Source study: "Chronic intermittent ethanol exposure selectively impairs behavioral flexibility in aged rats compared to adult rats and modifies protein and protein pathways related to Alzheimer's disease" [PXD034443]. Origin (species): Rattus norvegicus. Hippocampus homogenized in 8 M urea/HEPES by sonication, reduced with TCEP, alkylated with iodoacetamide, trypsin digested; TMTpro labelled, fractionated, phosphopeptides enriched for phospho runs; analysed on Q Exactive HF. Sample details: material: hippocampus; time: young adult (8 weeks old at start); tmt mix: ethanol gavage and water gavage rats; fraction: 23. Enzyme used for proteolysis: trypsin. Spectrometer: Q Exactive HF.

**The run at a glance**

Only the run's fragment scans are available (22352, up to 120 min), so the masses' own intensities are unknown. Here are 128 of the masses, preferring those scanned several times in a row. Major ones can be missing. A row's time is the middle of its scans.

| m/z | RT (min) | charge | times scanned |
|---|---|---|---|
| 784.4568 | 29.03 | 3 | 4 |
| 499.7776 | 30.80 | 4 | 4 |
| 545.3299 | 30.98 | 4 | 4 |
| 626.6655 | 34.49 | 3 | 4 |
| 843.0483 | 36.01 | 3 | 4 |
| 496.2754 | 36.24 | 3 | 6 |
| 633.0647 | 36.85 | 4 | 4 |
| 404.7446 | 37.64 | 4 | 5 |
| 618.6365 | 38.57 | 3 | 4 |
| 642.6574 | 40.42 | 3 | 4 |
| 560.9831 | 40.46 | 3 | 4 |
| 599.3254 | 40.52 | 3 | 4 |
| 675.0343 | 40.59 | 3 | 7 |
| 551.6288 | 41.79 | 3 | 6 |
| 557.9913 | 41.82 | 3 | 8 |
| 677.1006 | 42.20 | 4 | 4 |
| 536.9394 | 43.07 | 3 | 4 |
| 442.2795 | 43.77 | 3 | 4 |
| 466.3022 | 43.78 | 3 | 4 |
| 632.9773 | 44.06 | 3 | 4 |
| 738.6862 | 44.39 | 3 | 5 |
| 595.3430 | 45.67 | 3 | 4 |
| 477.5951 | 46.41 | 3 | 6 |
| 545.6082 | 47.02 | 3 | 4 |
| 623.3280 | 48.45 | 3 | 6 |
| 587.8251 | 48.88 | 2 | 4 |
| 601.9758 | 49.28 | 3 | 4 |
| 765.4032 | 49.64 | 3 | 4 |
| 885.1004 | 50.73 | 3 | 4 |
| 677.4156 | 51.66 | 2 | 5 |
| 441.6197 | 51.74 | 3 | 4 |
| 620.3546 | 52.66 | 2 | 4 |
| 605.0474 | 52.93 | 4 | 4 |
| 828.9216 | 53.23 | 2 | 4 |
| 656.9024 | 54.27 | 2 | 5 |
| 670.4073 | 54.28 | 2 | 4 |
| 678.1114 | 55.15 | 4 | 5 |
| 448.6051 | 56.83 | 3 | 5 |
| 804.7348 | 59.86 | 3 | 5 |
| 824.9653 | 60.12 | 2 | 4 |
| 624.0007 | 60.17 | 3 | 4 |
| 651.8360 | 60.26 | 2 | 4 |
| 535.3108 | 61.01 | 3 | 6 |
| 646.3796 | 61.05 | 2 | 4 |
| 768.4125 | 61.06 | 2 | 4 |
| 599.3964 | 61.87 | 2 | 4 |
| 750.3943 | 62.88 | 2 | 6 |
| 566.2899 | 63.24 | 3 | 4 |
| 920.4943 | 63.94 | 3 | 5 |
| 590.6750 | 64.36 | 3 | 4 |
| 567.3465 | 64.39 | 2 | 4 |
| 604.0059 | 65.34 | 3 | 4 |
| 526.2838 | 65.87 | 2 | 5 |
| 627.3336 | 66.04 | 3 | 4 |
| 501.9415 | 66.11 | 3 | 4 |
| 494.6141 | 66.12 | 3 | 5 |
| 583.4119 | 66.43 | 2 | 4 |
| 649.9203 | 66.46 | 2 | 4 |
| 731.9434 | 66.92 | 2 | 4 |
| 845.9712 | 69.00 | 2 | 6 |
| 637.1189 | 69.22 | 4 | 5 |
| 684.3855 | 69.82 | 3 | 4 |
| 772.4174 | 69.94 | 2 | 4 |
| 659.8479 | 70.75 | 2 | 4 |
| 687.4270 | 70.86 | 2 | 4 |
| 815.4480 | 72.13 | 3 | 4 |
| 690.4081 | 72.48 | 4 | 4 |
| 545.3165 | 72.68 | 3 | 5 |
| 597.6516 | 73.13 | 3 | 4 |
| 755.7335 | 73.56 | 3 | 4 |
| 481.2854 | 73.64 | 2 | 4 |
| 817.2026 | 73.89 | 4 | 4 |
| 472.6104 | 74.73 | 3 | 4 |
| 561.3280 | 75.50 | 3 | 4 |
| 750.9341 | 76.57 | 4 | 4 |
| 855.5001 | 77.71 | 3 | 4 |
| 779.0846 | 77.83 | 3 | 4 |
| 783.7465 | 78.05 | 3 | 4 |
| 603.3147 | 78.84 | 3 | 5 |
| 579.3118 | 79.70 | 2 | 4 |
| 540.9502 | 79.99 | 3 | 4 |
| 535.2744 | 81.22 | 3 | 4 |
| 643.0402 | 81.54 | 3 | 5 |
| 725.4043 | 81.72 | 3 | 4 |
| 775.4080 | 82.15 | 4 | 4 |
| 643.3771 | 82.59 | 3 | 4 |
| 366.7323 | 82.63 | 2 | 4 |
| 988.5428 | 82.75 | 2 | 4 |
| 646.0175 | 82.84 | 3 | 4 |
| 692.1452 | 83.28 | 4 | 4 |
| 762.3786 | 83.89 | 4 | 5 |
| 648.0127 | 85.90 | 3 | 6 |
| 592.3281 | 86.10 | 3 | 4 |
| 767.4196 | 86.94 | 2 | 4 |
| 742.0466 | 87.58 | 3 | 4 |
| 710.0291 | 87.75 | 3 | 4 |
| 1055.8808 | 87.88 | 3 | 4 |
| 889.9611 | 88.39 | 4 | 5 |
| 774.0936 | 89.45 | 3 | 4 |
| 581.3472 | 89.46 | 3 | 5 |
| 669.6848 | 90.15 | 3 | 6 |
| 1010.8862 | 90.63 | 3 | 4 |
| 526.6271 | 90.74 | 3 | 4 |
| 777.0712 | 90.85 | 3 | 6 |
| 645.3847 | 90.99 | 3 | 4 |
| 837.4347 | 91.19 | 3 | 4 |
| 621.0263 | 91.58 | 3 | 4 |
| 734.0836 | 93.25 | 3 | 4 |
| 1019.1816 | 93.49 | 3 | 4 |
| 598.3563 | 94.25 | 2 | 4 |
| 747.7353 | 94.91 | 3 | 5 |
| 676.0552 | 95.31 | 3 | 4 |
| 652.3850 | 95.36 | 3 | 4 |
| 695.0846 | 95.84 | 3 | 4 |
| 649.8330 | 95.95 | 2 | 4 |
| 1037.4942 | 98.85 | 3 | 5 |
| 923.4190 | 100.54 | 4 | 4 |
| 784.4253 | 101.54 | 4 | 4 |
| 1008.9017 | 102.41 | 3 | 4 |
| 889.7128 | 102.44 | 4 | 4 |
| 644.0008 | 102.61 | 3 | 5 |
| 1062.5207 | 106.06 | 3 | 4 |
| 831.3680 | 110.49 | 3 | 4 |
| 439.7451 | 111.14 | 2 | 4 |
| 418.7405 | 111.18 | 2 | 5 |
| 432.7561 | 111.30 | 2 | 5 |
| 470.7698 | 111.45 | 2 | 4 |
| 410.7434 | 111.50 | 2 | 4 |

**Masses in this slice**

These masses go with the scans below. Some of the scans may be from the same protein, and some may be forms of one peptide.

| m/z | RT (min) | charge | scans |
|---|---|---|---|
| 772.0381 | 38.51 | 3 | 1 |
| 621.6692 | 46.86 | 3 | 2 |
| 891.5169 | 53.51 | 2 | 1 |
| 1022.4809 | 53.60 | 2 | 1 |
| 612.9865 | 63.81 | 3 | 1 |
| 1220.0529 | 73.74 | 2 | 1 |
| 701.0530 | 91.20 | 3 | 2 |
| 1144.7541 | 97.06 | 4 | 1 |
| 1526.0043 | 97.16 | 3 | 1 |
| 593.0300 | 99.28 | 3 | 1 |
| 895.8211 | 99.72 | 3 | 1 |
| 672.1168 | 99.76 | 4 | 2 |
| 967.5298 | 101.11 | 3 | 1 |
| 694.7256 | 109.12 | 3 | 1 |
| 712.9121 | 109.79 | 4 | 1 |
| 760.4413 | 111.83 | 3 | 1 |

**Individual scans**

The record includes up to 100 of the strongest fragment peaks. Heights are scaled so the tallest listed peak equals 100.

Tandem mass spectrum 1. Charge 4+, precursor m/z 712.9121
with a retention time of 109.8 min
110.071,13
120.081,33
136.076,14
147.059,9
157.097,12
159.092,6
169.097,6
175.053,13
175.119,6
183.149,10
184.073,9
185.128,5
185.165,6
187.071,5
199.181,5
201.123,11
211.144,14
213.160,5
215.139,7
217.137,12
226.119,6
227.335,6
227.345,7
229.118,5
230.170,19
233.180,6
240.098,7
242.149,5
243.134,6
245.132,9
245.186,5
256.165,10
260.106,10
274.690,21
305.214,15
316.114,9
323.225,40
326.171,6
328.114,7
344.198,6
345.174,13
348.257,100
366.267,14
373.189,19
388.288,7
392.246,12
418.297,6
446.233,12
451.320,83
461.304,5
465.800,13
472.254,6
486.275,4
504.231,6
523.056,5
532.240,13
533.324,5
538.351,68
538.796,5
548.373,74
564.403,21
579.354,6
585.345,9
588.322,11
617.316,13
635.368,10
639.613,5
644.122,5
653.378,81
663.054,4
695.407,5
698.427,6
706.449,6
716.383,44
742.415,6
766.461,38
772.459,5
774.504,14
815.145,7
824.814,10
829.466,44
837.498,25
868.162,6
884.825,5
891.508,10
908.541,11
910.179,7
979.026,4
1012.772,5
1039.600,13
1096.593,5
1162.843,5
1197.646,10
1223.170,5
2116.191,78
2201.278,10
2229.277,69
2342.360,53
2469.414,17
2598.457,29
Putative peptide: MLQMLVLPLIISSLVTGMAALDSK[+304.2071]
Est. probability: 0.99
Source protein: Excitatory amino acid transporter 1 (Slc1a3, P24942)
What each peak is: {"451.320": "y1", "538.351": "y2", "653.378": "y3", "766.461": "y4", "837.498": "y5", "908.541": "y6", "1096.593": "y8", "1197.646": "y9", "245.132": "b2", "373.189": "b3", "504.231": "b4", "617.316": "b5", "716.383": "b6", "829.466": "b7", "1039.600": "b9", "635.368": "y3-H2O", "891.508": "y6-NH3", "217.137": "a2", "256.165": "int. AAL", "260.106": "int. GMA", "344.198": "int. MLV", "486.275": "int. LQML", "305.214": "cleaved tag"}

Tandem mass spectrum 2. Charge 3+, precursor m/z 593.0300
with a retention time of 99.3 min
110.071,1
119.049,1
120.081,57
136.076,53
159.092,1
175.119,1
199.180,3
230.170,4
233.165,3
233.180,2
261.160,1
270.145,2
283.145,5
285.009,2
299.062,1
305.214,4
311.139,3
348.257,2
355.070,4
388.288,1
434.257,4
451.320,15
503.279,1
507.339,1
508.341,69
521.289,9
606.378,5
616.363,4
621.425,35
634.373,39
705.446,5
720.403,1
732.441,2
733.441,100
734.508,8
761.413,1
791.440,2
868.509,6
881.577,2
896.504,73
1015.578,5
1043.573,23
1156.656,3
Putative peptide: [+304.2071]-ESLVYFLIGK[+304.2071]
Est. probability: 0.99
Source protein: Cell division cycle protein 27 homolog (Cdc27, Q4V8A2)
What each peak is: {"451.320": "y1", "508.341": "y2", "621.425": "y3", "734.508": "y4", "881.577": "y5", "434.257": "b1", "521.289": "b2", "634.373": "b3", "733.441": "b4", "896.504": "b5", "1043.573": "b6", "1156.656": "b7", "503.279": "b2-H2O", "616.363": "b3-H2O", "606.378": "a3", "705.446": "a4", "868.509": "a5", "1015.578": "a6", "233.165": "int. FL-CO", "261.160": "int. FL", "283.145": "int. YF-CO", "311.139": "int. YF", "120.081": "immonium F", "136.076": "immonium Y", "305.214": "cleaved tag"}

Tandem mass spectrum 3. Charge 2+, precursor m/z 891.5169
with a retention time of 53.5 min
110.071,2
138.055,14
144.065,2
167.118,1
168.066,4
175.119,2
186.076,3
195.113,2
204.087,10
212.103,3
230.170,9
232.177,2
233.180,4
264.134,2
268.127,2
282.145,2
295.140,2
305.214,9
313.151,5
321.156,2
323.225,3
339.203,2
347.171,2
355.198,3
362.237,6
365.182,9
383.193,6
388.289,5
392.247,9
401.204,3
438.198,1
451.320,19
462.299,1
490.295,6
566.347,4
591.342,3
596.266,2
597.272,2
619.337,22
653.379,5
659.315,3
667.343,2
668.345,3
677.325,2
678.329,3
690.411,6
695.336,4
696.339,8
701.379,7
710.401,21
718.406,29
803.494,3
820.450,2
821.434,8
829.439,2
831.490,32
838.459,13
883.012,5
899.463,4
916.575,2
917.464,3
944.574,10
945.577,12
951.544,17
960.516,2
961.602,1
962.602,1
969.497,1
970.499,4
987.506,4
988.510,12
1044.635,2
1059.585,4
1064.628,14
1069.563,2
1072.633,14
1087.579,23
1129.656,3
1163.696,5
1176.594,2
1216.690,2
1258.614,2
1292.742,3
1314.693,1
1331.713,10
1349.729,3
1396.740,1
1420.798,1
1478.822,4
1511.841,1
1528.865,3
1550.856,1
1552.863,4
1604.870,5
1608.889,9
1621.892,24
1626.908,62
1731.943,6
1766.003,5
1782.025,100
Putative peptide: [+304.2071]-GQEVLLQGSDK[+304.2071]
Est. probability: 0.99
Source protein: MAM domain-containing glycosylphosphatidylinositol anchor protein 2 (Mdga2, P60756)
What each peak is: {"451.320": "y1", "566.347": "y2", "653.379": "y3", "710.401": "y4", "838.459": "y5", "951.544": "y6", "1064.628": "y7", "1163.696": "y8", "1292.742": "y9", "1420.798": "y10", "362.237": "b1", "490.295": "b2", "619.337": "b3", "718.406": "b4", "831.490": "b5", "944.574": "b6", "1072.633": "b7", "1129.656": "b8", "1216.690": "b9", "1331.713": "b10", "820.450": "y5-H2O", "821.434": "y5-NH3", "701.379": "b4-NH3", "1314.693": "b10-NH3", "462.299": "a2", "591.342": "a3", "690.411": "a4", "803.494": "a5", "916.575": "a6", "1044.635": "a7", "1782.025": "precursor", "305.214": "cleaved tag"}

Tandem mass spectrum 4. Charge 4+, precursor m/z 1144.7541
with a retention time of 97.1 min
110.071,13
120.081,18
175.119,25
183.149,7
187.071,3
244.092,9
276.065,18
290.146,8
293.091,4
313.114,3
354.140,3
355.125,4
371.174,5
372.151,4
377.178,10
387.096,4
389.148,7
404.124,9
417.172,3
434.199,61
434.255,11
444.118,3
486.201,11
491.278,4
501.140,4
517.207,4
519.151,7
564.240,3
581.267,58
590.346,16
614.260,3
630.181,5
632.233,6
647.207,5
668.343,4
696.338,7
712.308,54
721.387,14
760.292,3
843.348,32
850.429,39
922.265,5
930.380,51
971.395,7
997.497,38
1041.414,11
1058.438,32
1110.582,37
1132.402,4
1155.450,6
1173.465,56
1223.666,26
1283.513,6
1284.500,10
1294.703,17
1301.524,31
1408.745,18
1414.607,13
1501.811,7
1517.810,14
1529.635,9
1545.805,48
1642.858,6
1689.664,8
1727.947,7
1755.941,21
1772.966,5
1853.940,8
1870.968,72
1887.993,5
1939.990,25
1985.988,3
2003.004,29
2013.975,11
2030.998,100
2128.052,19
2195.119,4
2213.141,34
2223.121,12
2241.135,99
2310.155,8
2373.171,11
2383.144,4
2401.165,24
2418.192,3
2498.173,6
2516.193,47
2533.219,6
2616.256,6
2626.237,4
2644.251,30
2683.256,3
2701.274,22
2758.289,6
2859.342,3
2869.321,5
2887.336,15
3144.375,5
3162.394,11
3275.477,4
Putative peptide: [+304.2071]-EGVMEFLLANHPLDC[+57.0215]PIC[+57.0215]DQGGEC[+57.0215]DLQDQSMMFGSDR
Est. probability: 0.99
Source protein: NADH-ubiquinone oxidoreductase 75 kDa subunit, mitochondrial (Ndufs1, Q66HF1)
What each peak is: {"175.119": "y1", "290.146": "y2", "377.178": "y3", "434.199": "y4", "581.267": "y5", "712.308": "y6", "843.348": "y7", "930.380": "y8", "1058.438": "y9", "1173.465": "y10", "1301.524": "y11", "1414.607": "y12", "1529.635": "y13", "1689.664": "y14", "434.255": "b1", "491.278": "b2", "590.346": "b3", "721.387": "b4", "850.429": "b5", "997.497": "b6", "1110.582": "b7", "1223.666": "b8", "1294.703": "b9", "1408.745": "b10", "1545.805": "b11", "1642.858": "b12", "1755.941": "b13", "1870.968": "b14", "2030.998": "b15", "2128.052": "b16", "2241.135": "b17", "2401.165": "b18", "2516.193": "b19", "2644.251": "b20", "2701.274": "b21", "2758.289": "b22", "2887.336": "b23", "3162.394": "b25", "3275.477": "b26", "417.172": "y4-NH3", "564.240": "y5-NH3", "1041.414": "y9-NH3", "1155.450": "y10-H2O", "1283.513": "y11-H2O", "1284.500": "y11-NH3", "1853.940": "b14-NH3", "2013.975": "b15-NH3", "2223.121": "b17-H2O", "2383.144": "b18-H2O", "2498.173": "b19-H2O", "2626.237": "b20-H2O", "2683.256": "b21-H2O", "2869.321": "b23-H2O", "3144.375": "b25-H2O", "1517.810": "a11", "1727.947": "a13", "2003.004": "a15", "2213.141": "a17", "2373.171": "a18", "2616.256": "a20", "2859.342": "a23", "187.071": "int. GE", "244.092": "int. DQ", "276.065": "int. DC[+57.0215]", "371.174": "int. C[+57.0215]PI", "372.151": "int. QDQ", "389.148": "int. LDC[+57.0215]", "404.124": "int. C[+57.0215]DQ", "486.201": "int. PLDC[+57.0215]", "517.207": "int. IC[+57.0215]DQ", "614.260": "int. PIC[+57.0215]DQ", "696.338": "int. PLDC[+57.0215]PI", "110.071": "immonium H", "120.081": "immonium F"}

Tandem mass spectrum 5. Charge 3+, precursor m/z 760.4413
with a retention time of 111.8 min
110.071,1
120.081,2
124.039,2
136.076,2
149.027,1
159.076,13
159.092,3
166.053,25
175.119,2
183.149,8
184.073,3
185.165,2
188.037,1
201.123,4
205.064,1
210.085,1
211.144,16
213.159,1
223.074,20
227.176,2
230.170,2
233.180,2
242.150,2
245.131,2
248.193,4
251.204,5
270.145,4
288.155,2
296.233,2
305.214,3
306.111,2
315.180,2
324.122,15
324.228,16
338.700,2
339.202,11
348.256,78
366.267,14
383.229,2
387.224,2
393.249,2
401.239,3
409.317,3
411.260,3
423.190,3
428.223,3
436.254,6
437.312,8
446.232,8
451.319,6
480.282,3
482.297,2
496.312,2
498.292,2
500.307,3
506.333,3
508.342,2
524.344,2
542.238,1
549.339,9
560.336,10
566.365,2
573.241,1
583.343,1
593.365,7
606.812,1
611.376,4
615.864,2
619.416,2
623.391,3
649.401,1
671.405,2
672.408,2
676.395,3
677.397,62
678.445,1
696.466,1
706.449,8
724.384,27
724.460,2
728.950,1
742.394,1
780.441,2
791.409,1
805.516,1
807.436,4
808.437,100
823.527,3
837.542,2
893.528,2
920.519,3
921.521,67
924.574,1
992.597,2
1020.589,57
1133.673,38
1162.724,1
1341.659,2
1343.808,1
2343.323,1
Putative peptide: [+304.2071]-MLQMLVLPLIISSLVTGM[+15.9949]
Est. probability: 0.99
Source protein: Excitatory amino acid transporter 1 (Slc1a3, P24942)
What each peak is: {"166.053": "y1", "223.074": "y2", "324.122": "y3", "423.190": "y4", "436.254": "b1", "549.339": "b2", "677.397": "b3", "808.437": "b4", "921.521": "b5", "1020.589": "b6", "1133.673": "b7", "1343.808": "b9", "159.076": "y2-CH4SO", "205.064": "y2-H2O", "306.111": "y3-H2O", "791.409": "b4-NH3", "649.401": "a3", "780.441": "a4", "893.528": "a5", "992.597": "a6", "183.149": "int. LP-CO", "185.165": "int. LV-CO", "201.123": "int. IS", "211.144": "int. LP", "213.159": "int. LV", "227.176": "int. LI", "242.150": "int. LQ", "245.131": "int. ML", "270.145": "int. ISS-H2O", "288.155": "int. ISS", "324.228": "int. LPL", "387.224": "int. SSLV", "401.239": "int. IISS", "437.312": "int. LPLI", "524.344": "int. PLIIS", "611.376": "int. PLIISS", "305.214": "cleaved tag"}

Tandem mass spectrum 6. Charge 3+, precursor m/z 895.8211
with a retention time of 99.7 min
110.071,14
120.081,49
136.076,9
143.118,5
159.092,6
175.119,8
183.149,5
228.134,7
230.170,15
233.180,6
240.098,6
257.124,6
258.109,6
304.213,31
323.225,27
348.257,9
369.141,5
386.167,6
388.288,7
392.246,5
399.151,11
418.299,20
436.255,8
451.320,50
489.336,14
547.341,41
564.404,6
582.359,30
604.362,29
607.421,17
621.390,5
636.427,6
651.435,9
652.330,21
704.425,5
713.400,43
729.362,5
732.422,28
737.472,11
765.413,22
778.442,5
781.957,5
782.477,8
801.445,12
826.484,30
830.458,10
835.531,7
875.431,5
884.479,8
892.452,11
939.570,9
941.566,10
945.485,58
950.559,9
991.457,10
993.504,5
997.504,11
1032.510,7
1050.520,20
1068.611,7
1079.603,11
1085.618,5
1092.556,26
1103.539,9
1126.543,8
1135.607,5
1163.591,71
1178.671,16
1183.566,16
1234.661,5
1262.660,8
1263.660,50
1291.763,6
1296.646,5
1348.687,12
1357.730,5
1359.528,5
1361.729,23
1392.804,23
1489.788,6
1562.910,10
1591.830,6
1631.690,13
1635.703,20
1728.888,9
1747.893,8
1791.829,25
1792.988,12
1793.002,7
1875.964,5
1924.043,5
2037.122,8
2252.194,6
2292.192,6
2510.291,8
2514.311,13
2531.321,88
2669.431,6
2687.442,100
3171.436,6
Putative peptide: [+304.2071]-LEPGEDFAVVQQEIIMMK[+304.2071]
Est. probability: 0.98
Source protein: Mitogen-activated protein kinase kinase kinase kinase 3 (Map4k3, Q924I2)
What each peak is: {"451.320": "y1", "582.359": "y2", "713.400": "y3", "826.484": "y4", "939.570": "y5", "1068.611": "y6", "418.299": "b1", "547.341": "b2", "830.458": "b5", "945.485": "b6", "1092.556": "b7", "1163.591": "b8", "1262.660": "b9", "1361.729": "b10", "1489.788": "b11", "1728.888": "b13-H2O", "1234.661": "a9", "386.167": "int. QQE", "399.151": "int. PGED", "120.081": "immonium F"}

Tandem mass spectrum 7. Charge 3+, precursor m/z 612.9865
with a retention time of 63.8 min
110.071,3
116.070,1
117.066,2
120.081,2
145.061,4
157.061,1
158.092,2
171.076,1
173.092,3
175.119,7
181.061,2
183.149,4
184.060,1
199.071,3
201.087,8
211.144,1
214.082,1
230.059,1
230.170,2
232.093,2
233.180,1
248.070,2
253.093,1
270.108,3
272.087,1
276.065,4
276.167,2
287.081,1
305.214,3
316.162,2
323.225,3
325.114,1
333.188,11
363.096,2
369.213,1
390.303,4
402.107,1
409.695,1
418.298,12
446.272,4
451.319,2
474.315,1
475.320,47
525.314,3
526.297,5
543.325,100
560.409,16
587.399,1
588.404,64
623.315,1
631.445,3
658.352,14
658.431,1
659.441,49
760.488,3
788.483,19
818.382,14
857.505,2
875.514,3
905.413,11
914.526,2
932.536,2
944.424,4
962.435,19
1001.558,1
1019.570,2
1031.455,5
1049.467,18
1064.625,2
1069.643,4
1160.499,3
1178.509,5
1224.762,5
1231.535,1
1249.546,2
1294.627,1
Putative peptide: [+304.2071]-LGIAESGSC[+57.0215]DPLGTR
Est. probability: 0.99
Source protein: Shisa family member 9 (Shisa9, A0A8I6ACW8)
What each peak is: {"175.119": "y1", "276.167": "y2", "333.188": "y3", "446.272": "y4", "543.325": "y5", "658.352": "y6", "818.382": "y7", "409.695": "y7++", "905.413": "y8", "962.435": "y9", "1049.467": "y10", "1178.509": "y11", "1249.546": "y12", "418.298": "b1", "475.320": "b2", "588.404": "b3", "659.441": "b4", "788.483": "b5", "875.514": "b6", "932.536": "b7", "1019.570": "b8", "1294.627": "b10", "158.092": "y1-NH3", "316.162": "y3-NH3", "525.314": "y5-H2O", "526.297": "y5-NH3", "944.424": "y9-H2O", "1031.455": "y10-H2O", "1160.499": "y11-H2O", "1231.535": "y12-H2O", "857.505": "b6-H2O", "914.526": "b7-H2O", "1001.558": "b8-H2O", "390.303": "a1", "560.409": "a3", "631.445": "a4", "760.488": "a5", "117.066": "int. SG-CO", "145.061": "int. SG", "173.092": "int. AE-CO", "183.149": "int. PL-CO", "201.087": "int. AE", "211.144": "int. PL", "214.082": "int. SGS-H2O", "230.059": "int. SC[+57.0215]-H2O", "232.093": "int. SGS", "248.070": "int. SC[+57.0215]", "276.065": "int. C[+57.0215]D", "363.096": "int. SC[+57.0215]D", "369.213": "int. PLGT", "305.214": "cleaved tag"}

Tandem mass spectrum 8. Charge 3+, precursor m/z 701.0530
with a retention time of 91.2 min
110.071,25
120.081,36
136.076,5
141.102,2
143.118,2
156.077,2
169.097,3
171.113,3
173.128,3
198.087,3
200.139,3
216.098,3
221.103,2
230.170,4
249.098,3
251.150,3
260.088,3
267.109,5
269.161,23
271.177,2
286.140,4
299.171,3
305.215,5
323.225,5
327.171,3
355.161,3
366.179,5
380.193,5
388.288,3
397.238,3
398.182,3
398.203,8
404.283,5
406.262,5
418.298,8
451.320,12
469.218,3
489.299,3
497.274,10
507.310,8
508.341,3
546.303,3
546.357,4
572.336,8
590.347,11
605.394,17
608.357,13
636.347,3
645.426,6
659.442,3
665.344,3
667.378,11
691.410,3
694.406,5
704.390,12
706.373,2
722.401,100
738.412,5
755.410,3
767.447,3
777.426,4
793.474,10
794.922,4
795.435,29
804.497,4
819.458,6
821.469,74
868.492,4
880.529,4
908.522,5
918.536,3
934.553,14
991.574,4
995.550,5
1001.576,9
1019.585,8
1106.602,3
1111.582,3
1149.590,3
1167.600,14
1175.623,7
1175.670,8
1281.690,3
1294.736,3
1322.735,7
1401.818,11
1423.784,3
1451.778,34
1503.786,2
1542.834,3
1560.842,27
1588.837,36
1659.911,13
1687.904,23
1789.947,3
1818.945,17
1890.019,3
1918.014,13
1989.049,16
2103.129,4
Putative peptide: [+304.2071]-TTTNVLGDSLGAGIVEHL
Est. probability: 0.99
Source protein: Excitatory amino acid transporter 1 (Slc1a3, P24942)
What each peak is: {"269.161": "y2", "398.203": "y3", "497.274": "y4", "667.378": "y6", "738.412": "y7", "795.435": "y8", "908.522": "y9", "995.550": "y10", "1167.600": "y12", "406.262": "b1", "507.310": "b2", "608.357": "b3", "722.401": "b4", "821.469": "b5", "934.553": "b6", "991.574": "b7", "1106.602": "b8", "251.150": "y2-H2O", "380.193": "y3-H2O", "777.426": "y8-H2O", "1149.590": "y12-H2O", "489.299": "b2-H2O", "590.347": "b3-H2O", "704.390": "b4-H2O", "1175.623": "b9-H2O", "694.406": "a4", "793.474": "a5", "143.118": "int. LG-CO", "171.113": "int. LG", "198.087": "int. TN-H2O", "216.098": "int. TN", "249.098": "int. EH-H2O", "260.088": "int. GDS", "267.109": "int. EH", "286.140": "int. LGD", "299.171": "int. LGAG", "366.179": "int. VEH", "110.071": "immonium H", "305.215": "cleaved tag"}

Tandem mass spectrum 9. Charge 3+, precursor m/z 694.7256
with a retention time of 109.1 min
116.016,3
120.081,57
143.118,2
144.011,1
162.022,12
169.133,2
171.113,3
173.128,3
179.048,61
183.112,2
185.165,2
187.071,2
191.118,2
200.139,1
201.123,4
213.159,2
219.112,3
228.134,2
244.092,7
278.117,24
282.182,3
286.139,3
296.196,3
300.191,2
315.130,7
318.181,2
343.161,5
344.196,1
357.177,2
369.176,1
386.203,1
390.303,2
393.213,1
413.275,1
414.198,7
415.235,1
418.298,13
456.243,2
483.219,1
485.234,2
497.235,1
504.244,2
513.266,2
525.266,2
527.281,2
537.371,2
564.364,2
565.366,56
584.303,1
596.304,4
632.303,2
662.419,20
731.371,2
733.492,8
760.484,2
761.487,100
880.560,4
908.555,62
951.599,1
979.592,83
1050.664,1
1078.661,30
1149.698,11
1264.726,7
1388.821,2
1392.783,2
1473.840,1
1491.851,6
Putative peptide: [+304.2071]-LFPVFAVADQVISIVC[+57.0215]
Est. probability: 0.99
Source protein: B box and SPRY domain-containing protein (Bspry, Q6P6S3)
What each peak is: {"179.048": "y1", "278.117": "y2", "418.298": "b1", "565.366": "b2", "662.419": "b3", "761.487": "b4", "908.555": "b5", "979.592": "b6", "1078.661": "b7", "1149.698": "b8", "1264.726": "b9", "1392.783": "b10", "1491.851": "b11", "1473.840": "b11-H2O", "390.303": "a1", "537.371": "a2", "733.492": "a4", "880.560": "a5", "951.599": "a6", "1050.664": "a7", "143.118": "int. AV-CO", "171.113": "int. AV", "173.128": "int. IS-CO", "183.112": "int. IS-H2O", "185.165": "int. VI-CO", "187.071": "int. AD", "191.118": "int. FA-CO", "200.139": "int. QV-CO", "201.123": "int. IS", "213.159": "int. VI", "219.112": "int. FA", "228.134": "int. QV", "244.092": "int. DQ", "282.182": "int. VIS-H2O", "286.139": "int. VAD", "300.191": "int. VIS", "315.130": "int. ADQ", "318.181": "int. VFA", "343.161": "int. DQV", "344.196": "int. FPV", "357.177": "int. AVAD", "413.275": "int. VISI", "414.198": "int. VADQ", "415.235": "int. PVFA", "456.243": "int. DQVI", "120.081": "immonium F"}

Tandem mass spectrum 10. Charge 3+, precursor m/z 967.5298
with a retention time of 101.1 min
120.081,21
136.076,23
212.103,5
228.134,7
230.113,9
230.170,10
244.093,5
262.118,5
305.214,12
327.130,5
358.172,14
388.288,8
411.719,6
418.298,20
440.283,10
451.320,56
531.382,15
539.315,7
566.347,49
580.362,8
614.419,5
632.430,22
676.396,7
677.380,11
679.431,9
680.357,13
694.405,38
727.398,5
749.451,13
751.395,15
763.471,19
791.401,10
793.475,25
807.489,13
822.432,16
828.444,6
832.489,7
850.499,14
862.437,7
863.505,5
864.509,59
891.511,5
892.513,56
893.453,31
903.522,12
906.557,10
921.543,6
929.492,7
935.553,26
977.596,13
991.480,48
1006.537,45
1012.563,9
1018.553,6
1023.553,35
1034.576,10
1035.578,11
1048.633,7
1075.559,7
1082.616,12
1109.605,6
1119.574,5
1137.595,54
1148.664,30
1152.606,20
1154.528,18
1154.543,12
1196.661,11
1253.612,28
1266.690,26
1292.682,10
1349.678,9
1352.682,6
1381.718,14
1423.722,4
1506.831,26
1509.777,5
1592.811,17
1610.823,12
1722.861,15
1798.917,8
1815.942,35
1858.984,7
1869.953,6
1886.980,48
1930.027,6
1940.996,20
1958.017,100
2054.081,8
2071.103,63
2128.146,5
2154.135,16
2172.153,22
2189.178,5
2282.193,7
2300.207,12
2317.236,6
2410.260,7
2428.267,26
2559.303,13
Putative peptide: [+304.2071]-LDTSGDLFLDQTELAAINLDK[+304.2071]
Est. probability: 0.99
Source protein: SPARC/osteonectin, cwcv and kazal like domains proteoglycan 2 (Spock2, A0ABK0M3A9)
What each peak is: {"451.320": "y1", "566.347": "y2", "679.431": "y3", "793.475": "y4", "906.557": "y5", "977.596": "y6", "1048.633": "y7", "418.298": "b1", "893.453": "b6", "1006.537": "b7", "1266.690": "b9", "1381.718": "b10", "1509.777": "b11", "1610.823": "b12", "1592.811": "b12-H2O", "2317.236": "b19-H2O", "120.081": "immonium F", "305.214": "cleaved tag"}

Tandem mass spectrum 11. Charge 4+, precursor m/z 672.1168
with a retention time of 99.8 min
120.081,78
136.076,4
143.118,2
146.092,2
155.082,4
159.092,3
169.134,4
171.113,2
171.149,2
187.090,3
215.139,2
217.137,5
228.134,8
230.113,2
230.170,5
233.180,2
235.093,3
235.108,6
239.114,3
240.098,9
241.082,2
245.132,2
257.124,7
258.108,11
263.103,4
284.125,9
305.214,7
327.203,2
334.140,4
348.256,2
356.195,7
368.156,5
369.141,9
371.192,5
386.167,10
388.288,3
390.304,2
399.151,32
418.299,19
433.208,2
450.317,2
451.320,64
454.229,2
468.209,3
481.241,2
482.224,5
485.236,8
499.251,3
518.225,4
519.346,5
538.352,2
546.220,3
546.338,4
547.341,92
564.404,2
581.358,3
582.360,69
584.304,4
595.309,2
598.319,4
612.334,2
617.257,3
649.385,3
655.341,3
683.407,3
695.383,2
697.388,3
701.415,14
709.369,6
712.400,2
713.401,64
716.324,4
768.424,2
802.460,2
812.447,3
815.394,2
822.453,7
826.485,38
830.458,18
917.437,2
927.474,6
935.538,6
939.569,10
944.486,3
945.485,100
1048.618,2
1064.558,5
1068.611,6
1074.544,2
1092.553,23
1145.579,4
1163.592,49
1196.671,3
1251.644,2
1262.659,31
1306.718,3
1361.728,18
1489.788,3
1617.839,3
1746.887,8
Same neutral mass as scan 6, at another charge and at about the same time. Shared peaks include scan 6's b10, b11, y1, y2, y3, y4, y5 and y6.
Putative peptide: [+304.2071]-LEPGEDFAVVQQEIIMMK[+304.2071]
Est. probability: 0.99
Source protein: Mitogen-activated protein kinase kinase kinase kinase 3 (Map4k3, Q924I2)
What each peak is: {"451.320": "y1", "582.360": "y2", "713.401": "y3", "826.485": "y4", "939.569": "y5", "1068.611": "y6", "1196.671": "y7", "712.400": "y9++", "418.299": "b1", "547.341": "b2", "701.415": "b4", "830.458": "b5", "945.485": "b6", "1092.553": "b7", "1163.592": "b8", "1262.659": "b9", "1361.728": "b10", "1489.788": "b11", "1617.839": "b12", "1746.887": "b13", "1306.718": "y8-H2O", "683.407": "b4-H2O", "812.447": "b5-H2O", "927.474": "b6-H2O", "1074.544": "b7-H2O", "1145.579": "b8-H2O", "390.304": "a1", "519.346": "a2", "802.460": "a5", "1064.558": "a7", "143.118": "int. AV-CO", "155.082": "int. PG", "171.113": "int. AV", "217.137": "int. IM-CO", "228.134": "int. VQ", "230.113": "int. QE-CO", "235.108": "int. DF-CO", "240.098": "int. QE-H2O", "245.132": "int. IM", "257.124": "int. QQ", "258.108": "int. QE", "263.103": "int. DF", "284.125": "int. EPG", "327.203": "int. VVQ", "334.140": "int. DFA", "356.195": "int. VQQ", "368.156": "int. QQE-H2O", "371.192": "int. QEI", "386.167": "int. QQE", "399.151": "int. PGED", "433.208": "int. DFAV", "485.236": "int. VQQE", "499.251": "int. QQEI", "546.220": "int. PGEDF", "617.257": "int. PGEDFA", "120.081": "immonium F", "305.214": "cleaved tag"}

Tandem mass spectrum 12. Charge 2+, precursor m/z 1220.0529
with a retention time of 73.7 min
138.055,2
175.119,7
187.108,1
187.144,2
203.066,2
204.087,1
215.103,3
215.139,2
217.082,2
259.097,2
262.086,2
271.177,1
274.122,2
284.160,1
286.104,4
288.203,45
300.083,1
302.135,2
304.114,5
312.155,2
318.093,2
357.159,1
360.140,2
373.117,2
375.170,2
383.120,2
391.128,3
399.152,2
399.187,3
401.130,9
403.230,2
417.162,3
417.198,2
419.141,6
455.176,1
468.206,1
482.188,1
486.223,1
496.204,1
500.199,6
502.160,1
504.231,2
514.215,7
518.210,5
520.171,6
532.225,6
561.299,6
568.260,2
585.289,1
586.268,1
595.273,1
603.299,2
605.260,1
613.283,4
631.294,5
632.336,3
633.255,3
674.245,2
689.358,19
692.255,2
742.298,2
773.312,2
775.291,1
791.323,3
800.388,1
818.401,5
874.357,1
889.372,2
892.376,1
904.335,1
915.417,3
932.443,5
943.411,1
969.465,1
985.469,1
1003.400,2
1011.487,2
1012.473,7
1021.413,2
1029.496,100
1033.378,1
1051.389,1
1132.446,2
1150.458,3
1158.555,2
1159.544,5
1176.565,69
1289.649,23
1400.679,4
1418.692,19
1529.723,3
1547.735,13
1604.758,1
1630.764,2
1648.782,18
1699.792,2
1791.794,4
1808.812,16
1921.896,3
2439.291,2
Putative peptide: VDSDTLC[+57.0215]TEEIFPNEGAGTDLR
Est. probability: 0.99
Source protein: NADH-ubiquinone oxidoreductase 75 kDa subunit, mitochondrial (Ndufs1, Q66HF1)
What each peak is: {"175.119": "y1", "288.203": "y2", "403.230": "y3", "561.299": "y5", "632.336": "y6", "689.358": "y7", "818.401": "y8", "932.443": "y9", "1029.496": "y10", "1176.565": "y11", "1289.649": "y12", "1418.692": "y13", "1547.735": "y14", "1648.782": "y15", "1808.812": "y16", "1921.896": "y17", "215.103": "b2", "302.135": "b3", "417.162": "b4", "518.210": "b5", "631.294": "b6", "791.323": "b7", "892.376": "b8", "1021.413": "b9", "1150.458": "b10", "271.177": "y2-NH3", "800.388": "y8-H2O", "915.417": "y9-NH3", "1011.487": "y10-H2O", "1012.473": "y10-NH3", "1158.555": "y11-H2O", "1159.544": "y11-NH3", "1400.679": "y13-H2O", "1529.723": "y14-H2O", "1630.764": "y15-H2O", "1791.794": "y16-NH3", "399.152": "b4-H2O", "500.199": "b5-H2O", "613.283": "b6-H2O", "773.312": "b7-H2O", "874.357": "b8-H2O", "1003.400": "b9-H2O", "1132.446": "b10-H2O", "187.108": "a2", "603.299": "a6", "187.144": "int. TL-CO", "203.066": "int. DS", "215.139": "int. TL", "217.082": "int. DT", "262.086": "int. C[+57.0215]T", "274.122": "int. LC[+57.0215]", "286.104": "int. SDT-H2O", "300.083": "int. DSD-H2O", "304.114": "int. SDT", "318.093": "int. DSD", "357.159": "int. TLC[+57.0215]-H2O", "360.140": "int. TEE", "373.117": "int. C[+57.0215]TE-H2O", "375.170": "int. TLC[+57.0215]", "391.128": "int. C[+57.0215]TE", "417.198": "int. SDTL", "419.141": "int. DSDT", "520.171": "int. C[+57.0215]TEE"}

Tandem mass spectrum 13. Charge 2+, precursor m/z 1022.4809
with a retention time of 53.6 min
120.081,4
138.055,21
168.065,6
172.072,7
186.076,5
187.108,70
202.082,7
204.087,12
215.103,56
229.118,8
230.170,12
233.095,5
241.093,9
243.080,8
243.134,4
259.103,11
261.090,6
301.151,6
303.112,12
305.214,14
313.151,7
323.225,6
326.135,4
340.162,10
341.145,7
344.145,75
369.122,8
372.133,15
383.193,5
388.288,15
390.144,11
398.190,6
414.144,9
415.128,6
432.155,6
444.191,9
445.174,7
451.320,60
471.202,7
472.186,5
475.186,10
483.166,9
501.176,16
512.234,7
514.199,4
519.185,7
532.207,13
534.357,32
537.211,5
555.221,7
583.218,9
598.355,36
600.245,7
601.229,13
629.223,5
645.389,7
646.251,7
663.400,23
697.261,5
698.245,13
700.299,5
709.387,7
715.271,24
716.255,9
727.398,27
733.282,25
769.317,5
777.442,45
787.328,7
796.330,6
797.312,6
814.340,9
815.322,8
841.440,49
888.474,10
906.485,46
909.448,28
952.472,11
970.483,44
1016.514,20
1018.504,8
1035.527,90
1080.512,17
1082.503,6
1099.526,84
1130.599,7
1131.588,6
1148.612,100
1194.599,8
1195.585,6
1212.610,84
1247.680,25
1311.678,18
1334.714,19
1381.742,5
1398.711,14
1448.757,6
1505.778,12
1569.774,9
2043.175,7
Putative peptide: DVEMGNSVIEENEM[+15.9949]K[+304.2071]
Est. probability: 0.99
Source protein: Excitatory amino acid transporter 1 (Slc1a3, P24942)
What each peak is: {"451.320": "y1", "598.355": "y2", "727.398": "y3", "841.440": "y4", "970.483": "y5", "1099.526": "y6", "1212.610": "y7", "1311.678": "y8", "1398.711": "y9", "1569.774": "y11", "215.103": "b2", "344.145": "b3", "475.186": "b4", "532.207": "b5", "646.251": "b6", "733.282": "b7", "534.357": "y2-CH4SO", "663.400": "y3-CH4SO", "709.387": "y3-H2O", "777.442": "y4-CH4SO", "906.485": "y5-CH4SO", "952.472": "y5-H2O", "1035.527": "y6-CH4SO", "1082.503": "y6-NH3", "1148.612": "y7-CH4SO", "1194.599": "y7-H2O", "1195.585": "y7-NH3", "1247.680": "y8-CH4SO", "1334.714": "y9-CH4SO", "1448.757": "y10-CH4SO", "1505.778": "y11-CH4SO", "326.135": "b3-H2O", "514.199": "b5-H2O", "629.223": "b6-NH3", "715.271": "b7-H2O", "716.255": "b7-NH3", "814.340": "b8-H2O", "815.322": "b8-NH3", "187.108": "a2", "172.072": "int. GN", "202.082": "int. NS", "229.118": "int. VE", "233.095": "int. EM-CO", "241.093": "int. GNS-H2O", "243.080": "int. EM-H2O", "243.134": "int. IE", "259.103": "int. GNS", "261.090": "int. EM", "301.151": "int. NSV", "303.112": "int. MGN", "390.144": "int. MGNS", "432.155": "int. EMGN", "305.214": "cleaved tag"}

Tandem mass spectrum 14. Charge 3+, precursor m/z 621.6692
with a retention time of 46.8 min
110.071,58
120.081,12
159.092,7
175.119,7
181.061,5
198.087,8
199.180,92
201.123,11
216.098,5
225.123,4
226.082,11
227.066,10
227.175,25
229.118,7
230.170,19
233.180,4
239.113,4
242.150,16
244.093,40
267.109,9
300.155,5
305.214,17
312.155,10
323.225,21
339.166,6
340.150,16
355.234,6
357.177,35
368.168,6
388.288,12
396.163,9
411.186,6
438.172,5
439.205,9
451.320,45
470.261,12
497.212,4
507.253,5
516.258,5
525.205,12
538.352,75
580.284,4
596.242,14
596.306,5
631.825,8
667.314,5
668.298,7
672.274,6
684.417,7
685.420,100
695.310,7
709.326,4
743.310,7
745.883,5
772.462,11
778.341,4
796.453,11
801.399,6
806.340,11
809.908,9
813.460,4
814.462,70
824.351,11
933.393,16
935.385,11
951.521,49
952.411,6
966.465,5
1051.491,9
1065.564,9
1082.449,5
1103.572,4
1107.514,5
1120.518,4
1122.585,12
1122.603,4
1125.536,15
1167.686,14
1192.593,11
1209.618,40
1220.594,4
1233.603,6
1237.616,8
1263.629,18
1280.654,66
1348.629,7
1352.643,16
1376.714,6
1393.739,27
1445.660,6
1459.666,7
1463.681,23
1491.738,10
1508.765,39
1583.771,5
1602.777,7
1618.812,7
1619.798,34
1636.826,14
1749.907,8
Putative peptide: ILQDIASGNHEFSK[+304.2071]
Est. probability: 0.99
Source protein: NADH-ubiquinone oxidoreductase 75 kDa subunit, mitochondrial (Ndufs1, Q66HF1)
What each peak is: {"451.320": "y1", "538.352": "y2", "685.420": "y3", "814.462": "y4", "951.521": "y5", "1065.564": "y6", "1122.585": "y7", "1209.618": "y8", "1280.654": "y9", "1393.739": "y10", "1508.765": "y11", "1636.826": "y12", "1749.907": "y13", "227.175": "b2", "355.234": "b3", "470.261": "b4", "796.453": "y4-H2O", "1192.593": "y8-NH3", "596.306": "y8-H2O++", "1263.629": "y9-NH3", "631.825": "y9-H2O++", "1376.714": "y10-NH3", "1491.738": "y11-NH3", "745.883": "y11-H2O++", "1618.812": "y12-H2O", "1619.798": "y12-NH3", "809.908": "y12-H2O++", "199.180": "a2", "198.087": "int. ASG-H2O", "201.123": "int. DI-CO", "216.098": "int. ASG", "229.118": "int. DI", "239.113": "int. HE-CO", "242.150": "int. LQ", "244.093": "int. QD", "267.109": "int. HE", "300.155": "int. DIA", "357.177": "int. LQD", "396.163": "int. SGNH", "438.172": "int. GNHE", "110.071": "immonium H", "120.081": "immonium F", "305.214": "cleaved tag"}

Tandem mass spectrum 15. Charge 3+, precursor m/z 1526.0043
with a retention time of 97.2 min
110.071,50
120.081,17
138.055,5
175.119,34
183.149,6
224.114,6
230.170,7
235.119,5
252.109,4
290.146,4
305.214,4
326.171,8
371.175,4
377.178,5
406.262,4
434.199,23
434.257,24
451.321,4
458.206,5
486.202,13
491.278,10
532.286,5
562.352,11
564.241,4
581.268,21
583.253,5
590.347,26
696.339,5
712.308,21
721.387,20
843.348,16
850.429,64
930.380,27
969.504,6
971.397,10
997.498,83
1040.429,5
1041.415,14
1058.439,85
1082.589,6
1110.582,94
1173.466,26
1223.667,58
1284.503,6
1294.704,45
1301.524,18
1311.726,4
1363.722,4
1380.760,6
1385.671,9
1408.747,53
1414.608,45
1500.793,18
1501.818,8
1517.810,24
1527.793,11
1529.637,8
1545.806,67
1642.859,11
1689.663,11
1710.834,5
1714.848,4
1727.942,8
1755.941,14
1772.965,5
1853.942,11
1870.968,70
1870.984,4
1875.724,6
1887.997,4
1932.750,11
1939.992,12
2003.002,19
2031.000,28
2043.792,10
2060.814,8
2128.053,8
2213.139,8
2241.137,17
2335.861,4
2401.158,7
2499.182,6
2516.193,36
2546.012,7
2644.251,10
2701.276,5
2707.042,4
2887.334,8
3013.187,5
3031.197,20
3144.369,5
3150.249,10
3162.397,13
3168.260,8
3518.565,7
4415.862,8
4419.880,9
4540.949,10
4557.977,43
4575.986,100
Same neutral mass as scan 4, in a different charge state and at about the same time. Recurring here: scan 4's y7, y8, y9, y10, y11, y12, y13 and y14.
Putative peptide: [+304.2071]-EGVMEFLLANHPLDC[+57.0215]PIC[+57.0215]DQGGEC[+57.0215]DLQDQSMMFGSDR
Est. probability: 0.99
Source protein: NADH-ubiquinone oxidoreductase 75 kDa subunit, mitochondrial (Ndufs1, Q66HF1)
What each peak is: {"175.119": "y1", "290.146": "y2", "377.178": "y3", "434.199": "y4", "581.268": "y5", "712.308": "y6", "843.348": "y7", "930.380": "y8", "1058.439": "y9", "1173.466": "y10", "1301.524": "y11", "1414.608": "y12", "1529.637": "y13", "1689.663": "y14", "1875.724": "y16", "1932.750": "y17", "2060.814": "y18", "2335.861": "y20", "2546.012": "y22", "3031.197": "y26", "3168.260": "y27", "434.257": "b1", "491.278": "b2", "590.347": "b3", "721.387": "b4", "850.429": "b5", "997.498": "b6", "1110.582": "b7", "1223.667": "b8", "1294.704": "b9", "1408.747": "b10", "1545.806": "b11", "1642.859": "b12", "1755.941": "b13", "1870.968": "b14", "2031.000": "b15", "2128.053": "b16", "2241.137": "b17", "2401.158": "b18", "2516.193": "b19", "2644.251": "b20", "2701.276": "b21", "2887.334": "b23", "3162.397": "b25", "3518.565": "b28", "564.241": "y5-NH3", "1040.429": "y9-H2O", "1041.415": "y9-NH3", "1284.503": "y11-NH3", "2043.792": "y18-NH3", "3013.187": "y26-H2O", "3150.249": "y27-H2O", "1527.793": "b11-H2O", "1853.942": "b14-NH3", "2499.182": "b19-NH3", "3144.369": "b25-H2O", "406.262": "a1", "562.352": "a3", "969.504": "a6", "1082.589": "a7", "1517.810": "a11", "1727.942": "a13", "2003.002": "a15", "2213.139": "a17", "4575.986": "precursor", "224.114": "int. NH-CO", "235.119": "int. HP", "252.109": "int. NH", "326.171": "int. PLD", "371.175": "int. C[+57.0215]PI", "486.202": "int. PLDC[+57.0215]", "583.253": "int. PLDC[+57.0215]P", "696.339": "int. PLDC[+57.0215]PI", "110.071": "immonium H", "120.081": "immonium F", "305.214": "cleaved tag"}

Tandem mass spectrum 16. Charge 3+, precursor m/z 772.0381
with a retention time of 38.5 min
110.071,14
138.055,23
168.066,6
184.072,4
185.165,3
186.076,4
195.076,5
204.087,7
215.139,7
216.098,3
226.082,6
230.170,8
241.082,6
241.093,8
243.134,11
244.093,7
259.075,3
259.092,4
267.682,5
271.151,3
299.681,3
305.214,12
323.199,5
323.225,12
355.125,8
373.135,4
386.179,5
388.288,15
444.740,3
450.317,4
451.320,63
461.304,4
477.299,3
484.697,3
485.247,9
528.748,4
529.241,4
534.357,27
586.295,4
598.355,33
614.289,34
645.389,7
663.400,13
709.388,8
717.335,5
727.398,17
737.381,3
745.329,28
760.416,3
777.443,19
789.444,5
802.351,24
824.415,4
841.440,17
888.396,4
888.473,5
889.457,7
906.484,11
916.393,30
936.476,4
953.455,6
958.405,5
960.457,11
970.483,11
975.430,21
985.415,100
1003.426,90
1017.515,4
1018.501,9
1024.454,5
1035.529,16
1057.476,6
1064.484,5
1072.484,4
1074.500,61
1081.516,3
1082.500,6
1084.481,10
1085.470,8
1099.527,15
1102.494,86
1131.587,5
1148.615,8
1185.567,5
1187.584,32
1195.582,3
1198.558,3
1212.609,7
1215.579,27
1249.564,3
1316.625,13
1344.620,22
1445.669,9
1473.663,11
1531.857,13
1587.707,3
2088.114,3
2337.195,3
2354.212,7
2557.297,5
Against scan 13, this peptide measures about 270.15 Da heavier. The peaks in common include that scan's y1, y2, y3, y4, y5, y6 and y7. Shifted by that mass: scan 13's b2 to 485.247 (b4 here), b3 to 614.289 (b5 here), b4 to 745.329 (b6 here), b5 to 802.351 (b7 here), b6 to 916.393 (b8 here).
Putative peptide: NRDVEMGNSVIEENEM[+15.9949]K[+304.2071]
Est. probability: 0.99
Source protein: Excitatory amino acid transporter 1 (Slc1a3, P24942)
What each peak is: {"451.320": "y1", "598.355": "y2", "299.681": "y2++", "727.398": "y3", "841.440": "y4", "970.483": "y5", "1099.527": "y6", "1212.609": "y7", "271.151": "b2", "386.179": "b3", "485.247": "b4", "614.289": "b5", "745.329": "b6", "802.351": "b7", "916.393": "b8", "1003.426": "b9", "1102.494": "b10", "1215.579": "b11", "1344.620": "b12", "1473.663": "b13", "1587.707": "b14", "534.357": "y2-CH4SO", "267.682": "y2-CH4SO++", "663.400": "y3-CH4SO", "709.388": "y3-H2O", "777.443": "y4-CH4SO", "824.415": "y4-NH3", "906.484": "y5-CH4SO", "953.455": "y5-NH3", "1035.529": "y6-CH4SO", "1081.516": "y6-H2O", "1082.500": "y6-NH3", "1148.615": "y7-CH4SO", "1195.582": "y7-NH3", "985.415": "b9-H2O", "1084.481": "b10-H2O", "1085.470": "b10-NH3", "1198.558": "b11-NH3", "586.295": "a5", "717.335": "a6", "888.396": "a8", "975.430": "a9", "1074.500": "a10", "1187.584": "a11", "1316.625": "a12", "1445.669": "a13", "215.139": "int. IE-CO", "216.098": "int. EN-CO", "226.082": "int. EN-H2O", "241.082": "int. EE-H2O", "243.134": "int. IE", "244.093": "int. EN", "259.092": "int. EE", "355.125": "int. EEN-H2O", "373.135": "int. EEN", "305.214": "cleaved tag"}

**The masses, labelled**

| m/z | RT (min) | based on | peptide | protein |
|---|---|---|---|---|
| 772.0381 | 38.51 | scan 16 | NRDVEMGNSVIEENEM[+15.9949]K[+304.2071] | Slc1a3 |
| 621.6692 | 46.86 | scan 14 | ILQDIASGNHEFSK[+304.2071] | Ndufs1 |
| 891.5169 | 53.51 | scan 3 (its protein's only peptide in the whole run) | [+304.2071]-GQEVLLQGSDK[+304.2071] | Mdga2 (rests on one peptide) |
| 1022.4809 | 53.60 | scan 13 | DVEMGNSVIEENEM[+15.9949]K[+304.2071] | Slc1a3 |
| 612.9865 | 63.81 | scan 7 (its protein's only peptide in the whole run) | [+304.2071]-LGIAESGSC[+57.0215]DPLGTR | Shisa9 (rests on one peptide) |
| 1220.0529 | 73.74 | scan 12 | VDSDTLC[+57.0215]TEEIFPNEGAGTDLR | Ndufs1 |
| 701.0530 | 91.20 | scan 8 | [+304.2071]-TTTNVLGDSLGAGIVEHL | Slc1a3 |
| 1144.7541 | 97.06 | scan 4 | [+304.2071]-EGVMEFLLANHPLDC[+57.0215]PIC[+57.0215]DQGGEC[+57.0215]DLQDQSMMFGSDR | Ndufs1 |
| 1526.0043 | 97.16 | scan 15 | [+304.2071]-EGVMEFLLANHPLDC[+57.0215]PIC[+57.0215]DQGGEC[+57.0215]DLQDQSMMFGSDR | Ndufs1 |
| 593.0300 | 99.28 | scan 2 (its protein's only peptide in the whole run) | [+304.2071]-ESLVYFLIGK[+304.2071] | Cdc27 (rests on one peptide) |
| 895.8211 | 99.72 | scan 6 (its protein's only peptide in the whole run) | [+304.2071]-LEPGEDFAVVQQEIIMMK[+304.2071] | Map4k3 (rests on one peptide) |
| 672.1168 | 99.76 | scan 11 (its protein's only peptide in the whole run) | [+304.2071]-LEPGEDFAVVQQEIIMMK[+304.2071] | Map4k3 (rests on one peptide) |
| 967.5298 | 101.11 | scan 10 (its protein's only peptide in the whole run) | [+304.2071]-LDTSGDLFLDQTELAAINLDK[+304.2071] | Spock2 (rests on one peptide) |
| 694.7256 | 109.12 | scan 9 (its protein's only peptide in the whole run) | [+304.2071]-LFPVFAVADQVISIVC[+57.0215] | Bspry (rests on one peptide) |
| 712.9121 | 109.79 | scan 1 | MLQMLVLPLIISSLVTGMAALDSK[+304.2071] | Slc1a3 |
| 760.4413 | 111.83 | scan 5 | [+304.2071]-MLQMLVLPLIISSLVTGM[+15.9949] | Slc1a3 |

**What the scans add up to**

- Scans 1, 5, 8, 13 and 16: 5 peptides of Excitatory amino acid transporter 1 (Slc1a3, P24942). These scans cover residues 91-114, 480-497 and 504-520 of its 543 residues.
- Scans 4, 12, 14 and 15: 3 peptides of NADH-ubiquinone oxidoreductase 75 kDa subunit, mitochondrial (Ndufs1, Q66HF1). These scans cover residues 114-150, 361-382 and 451-464 of its 727 residues.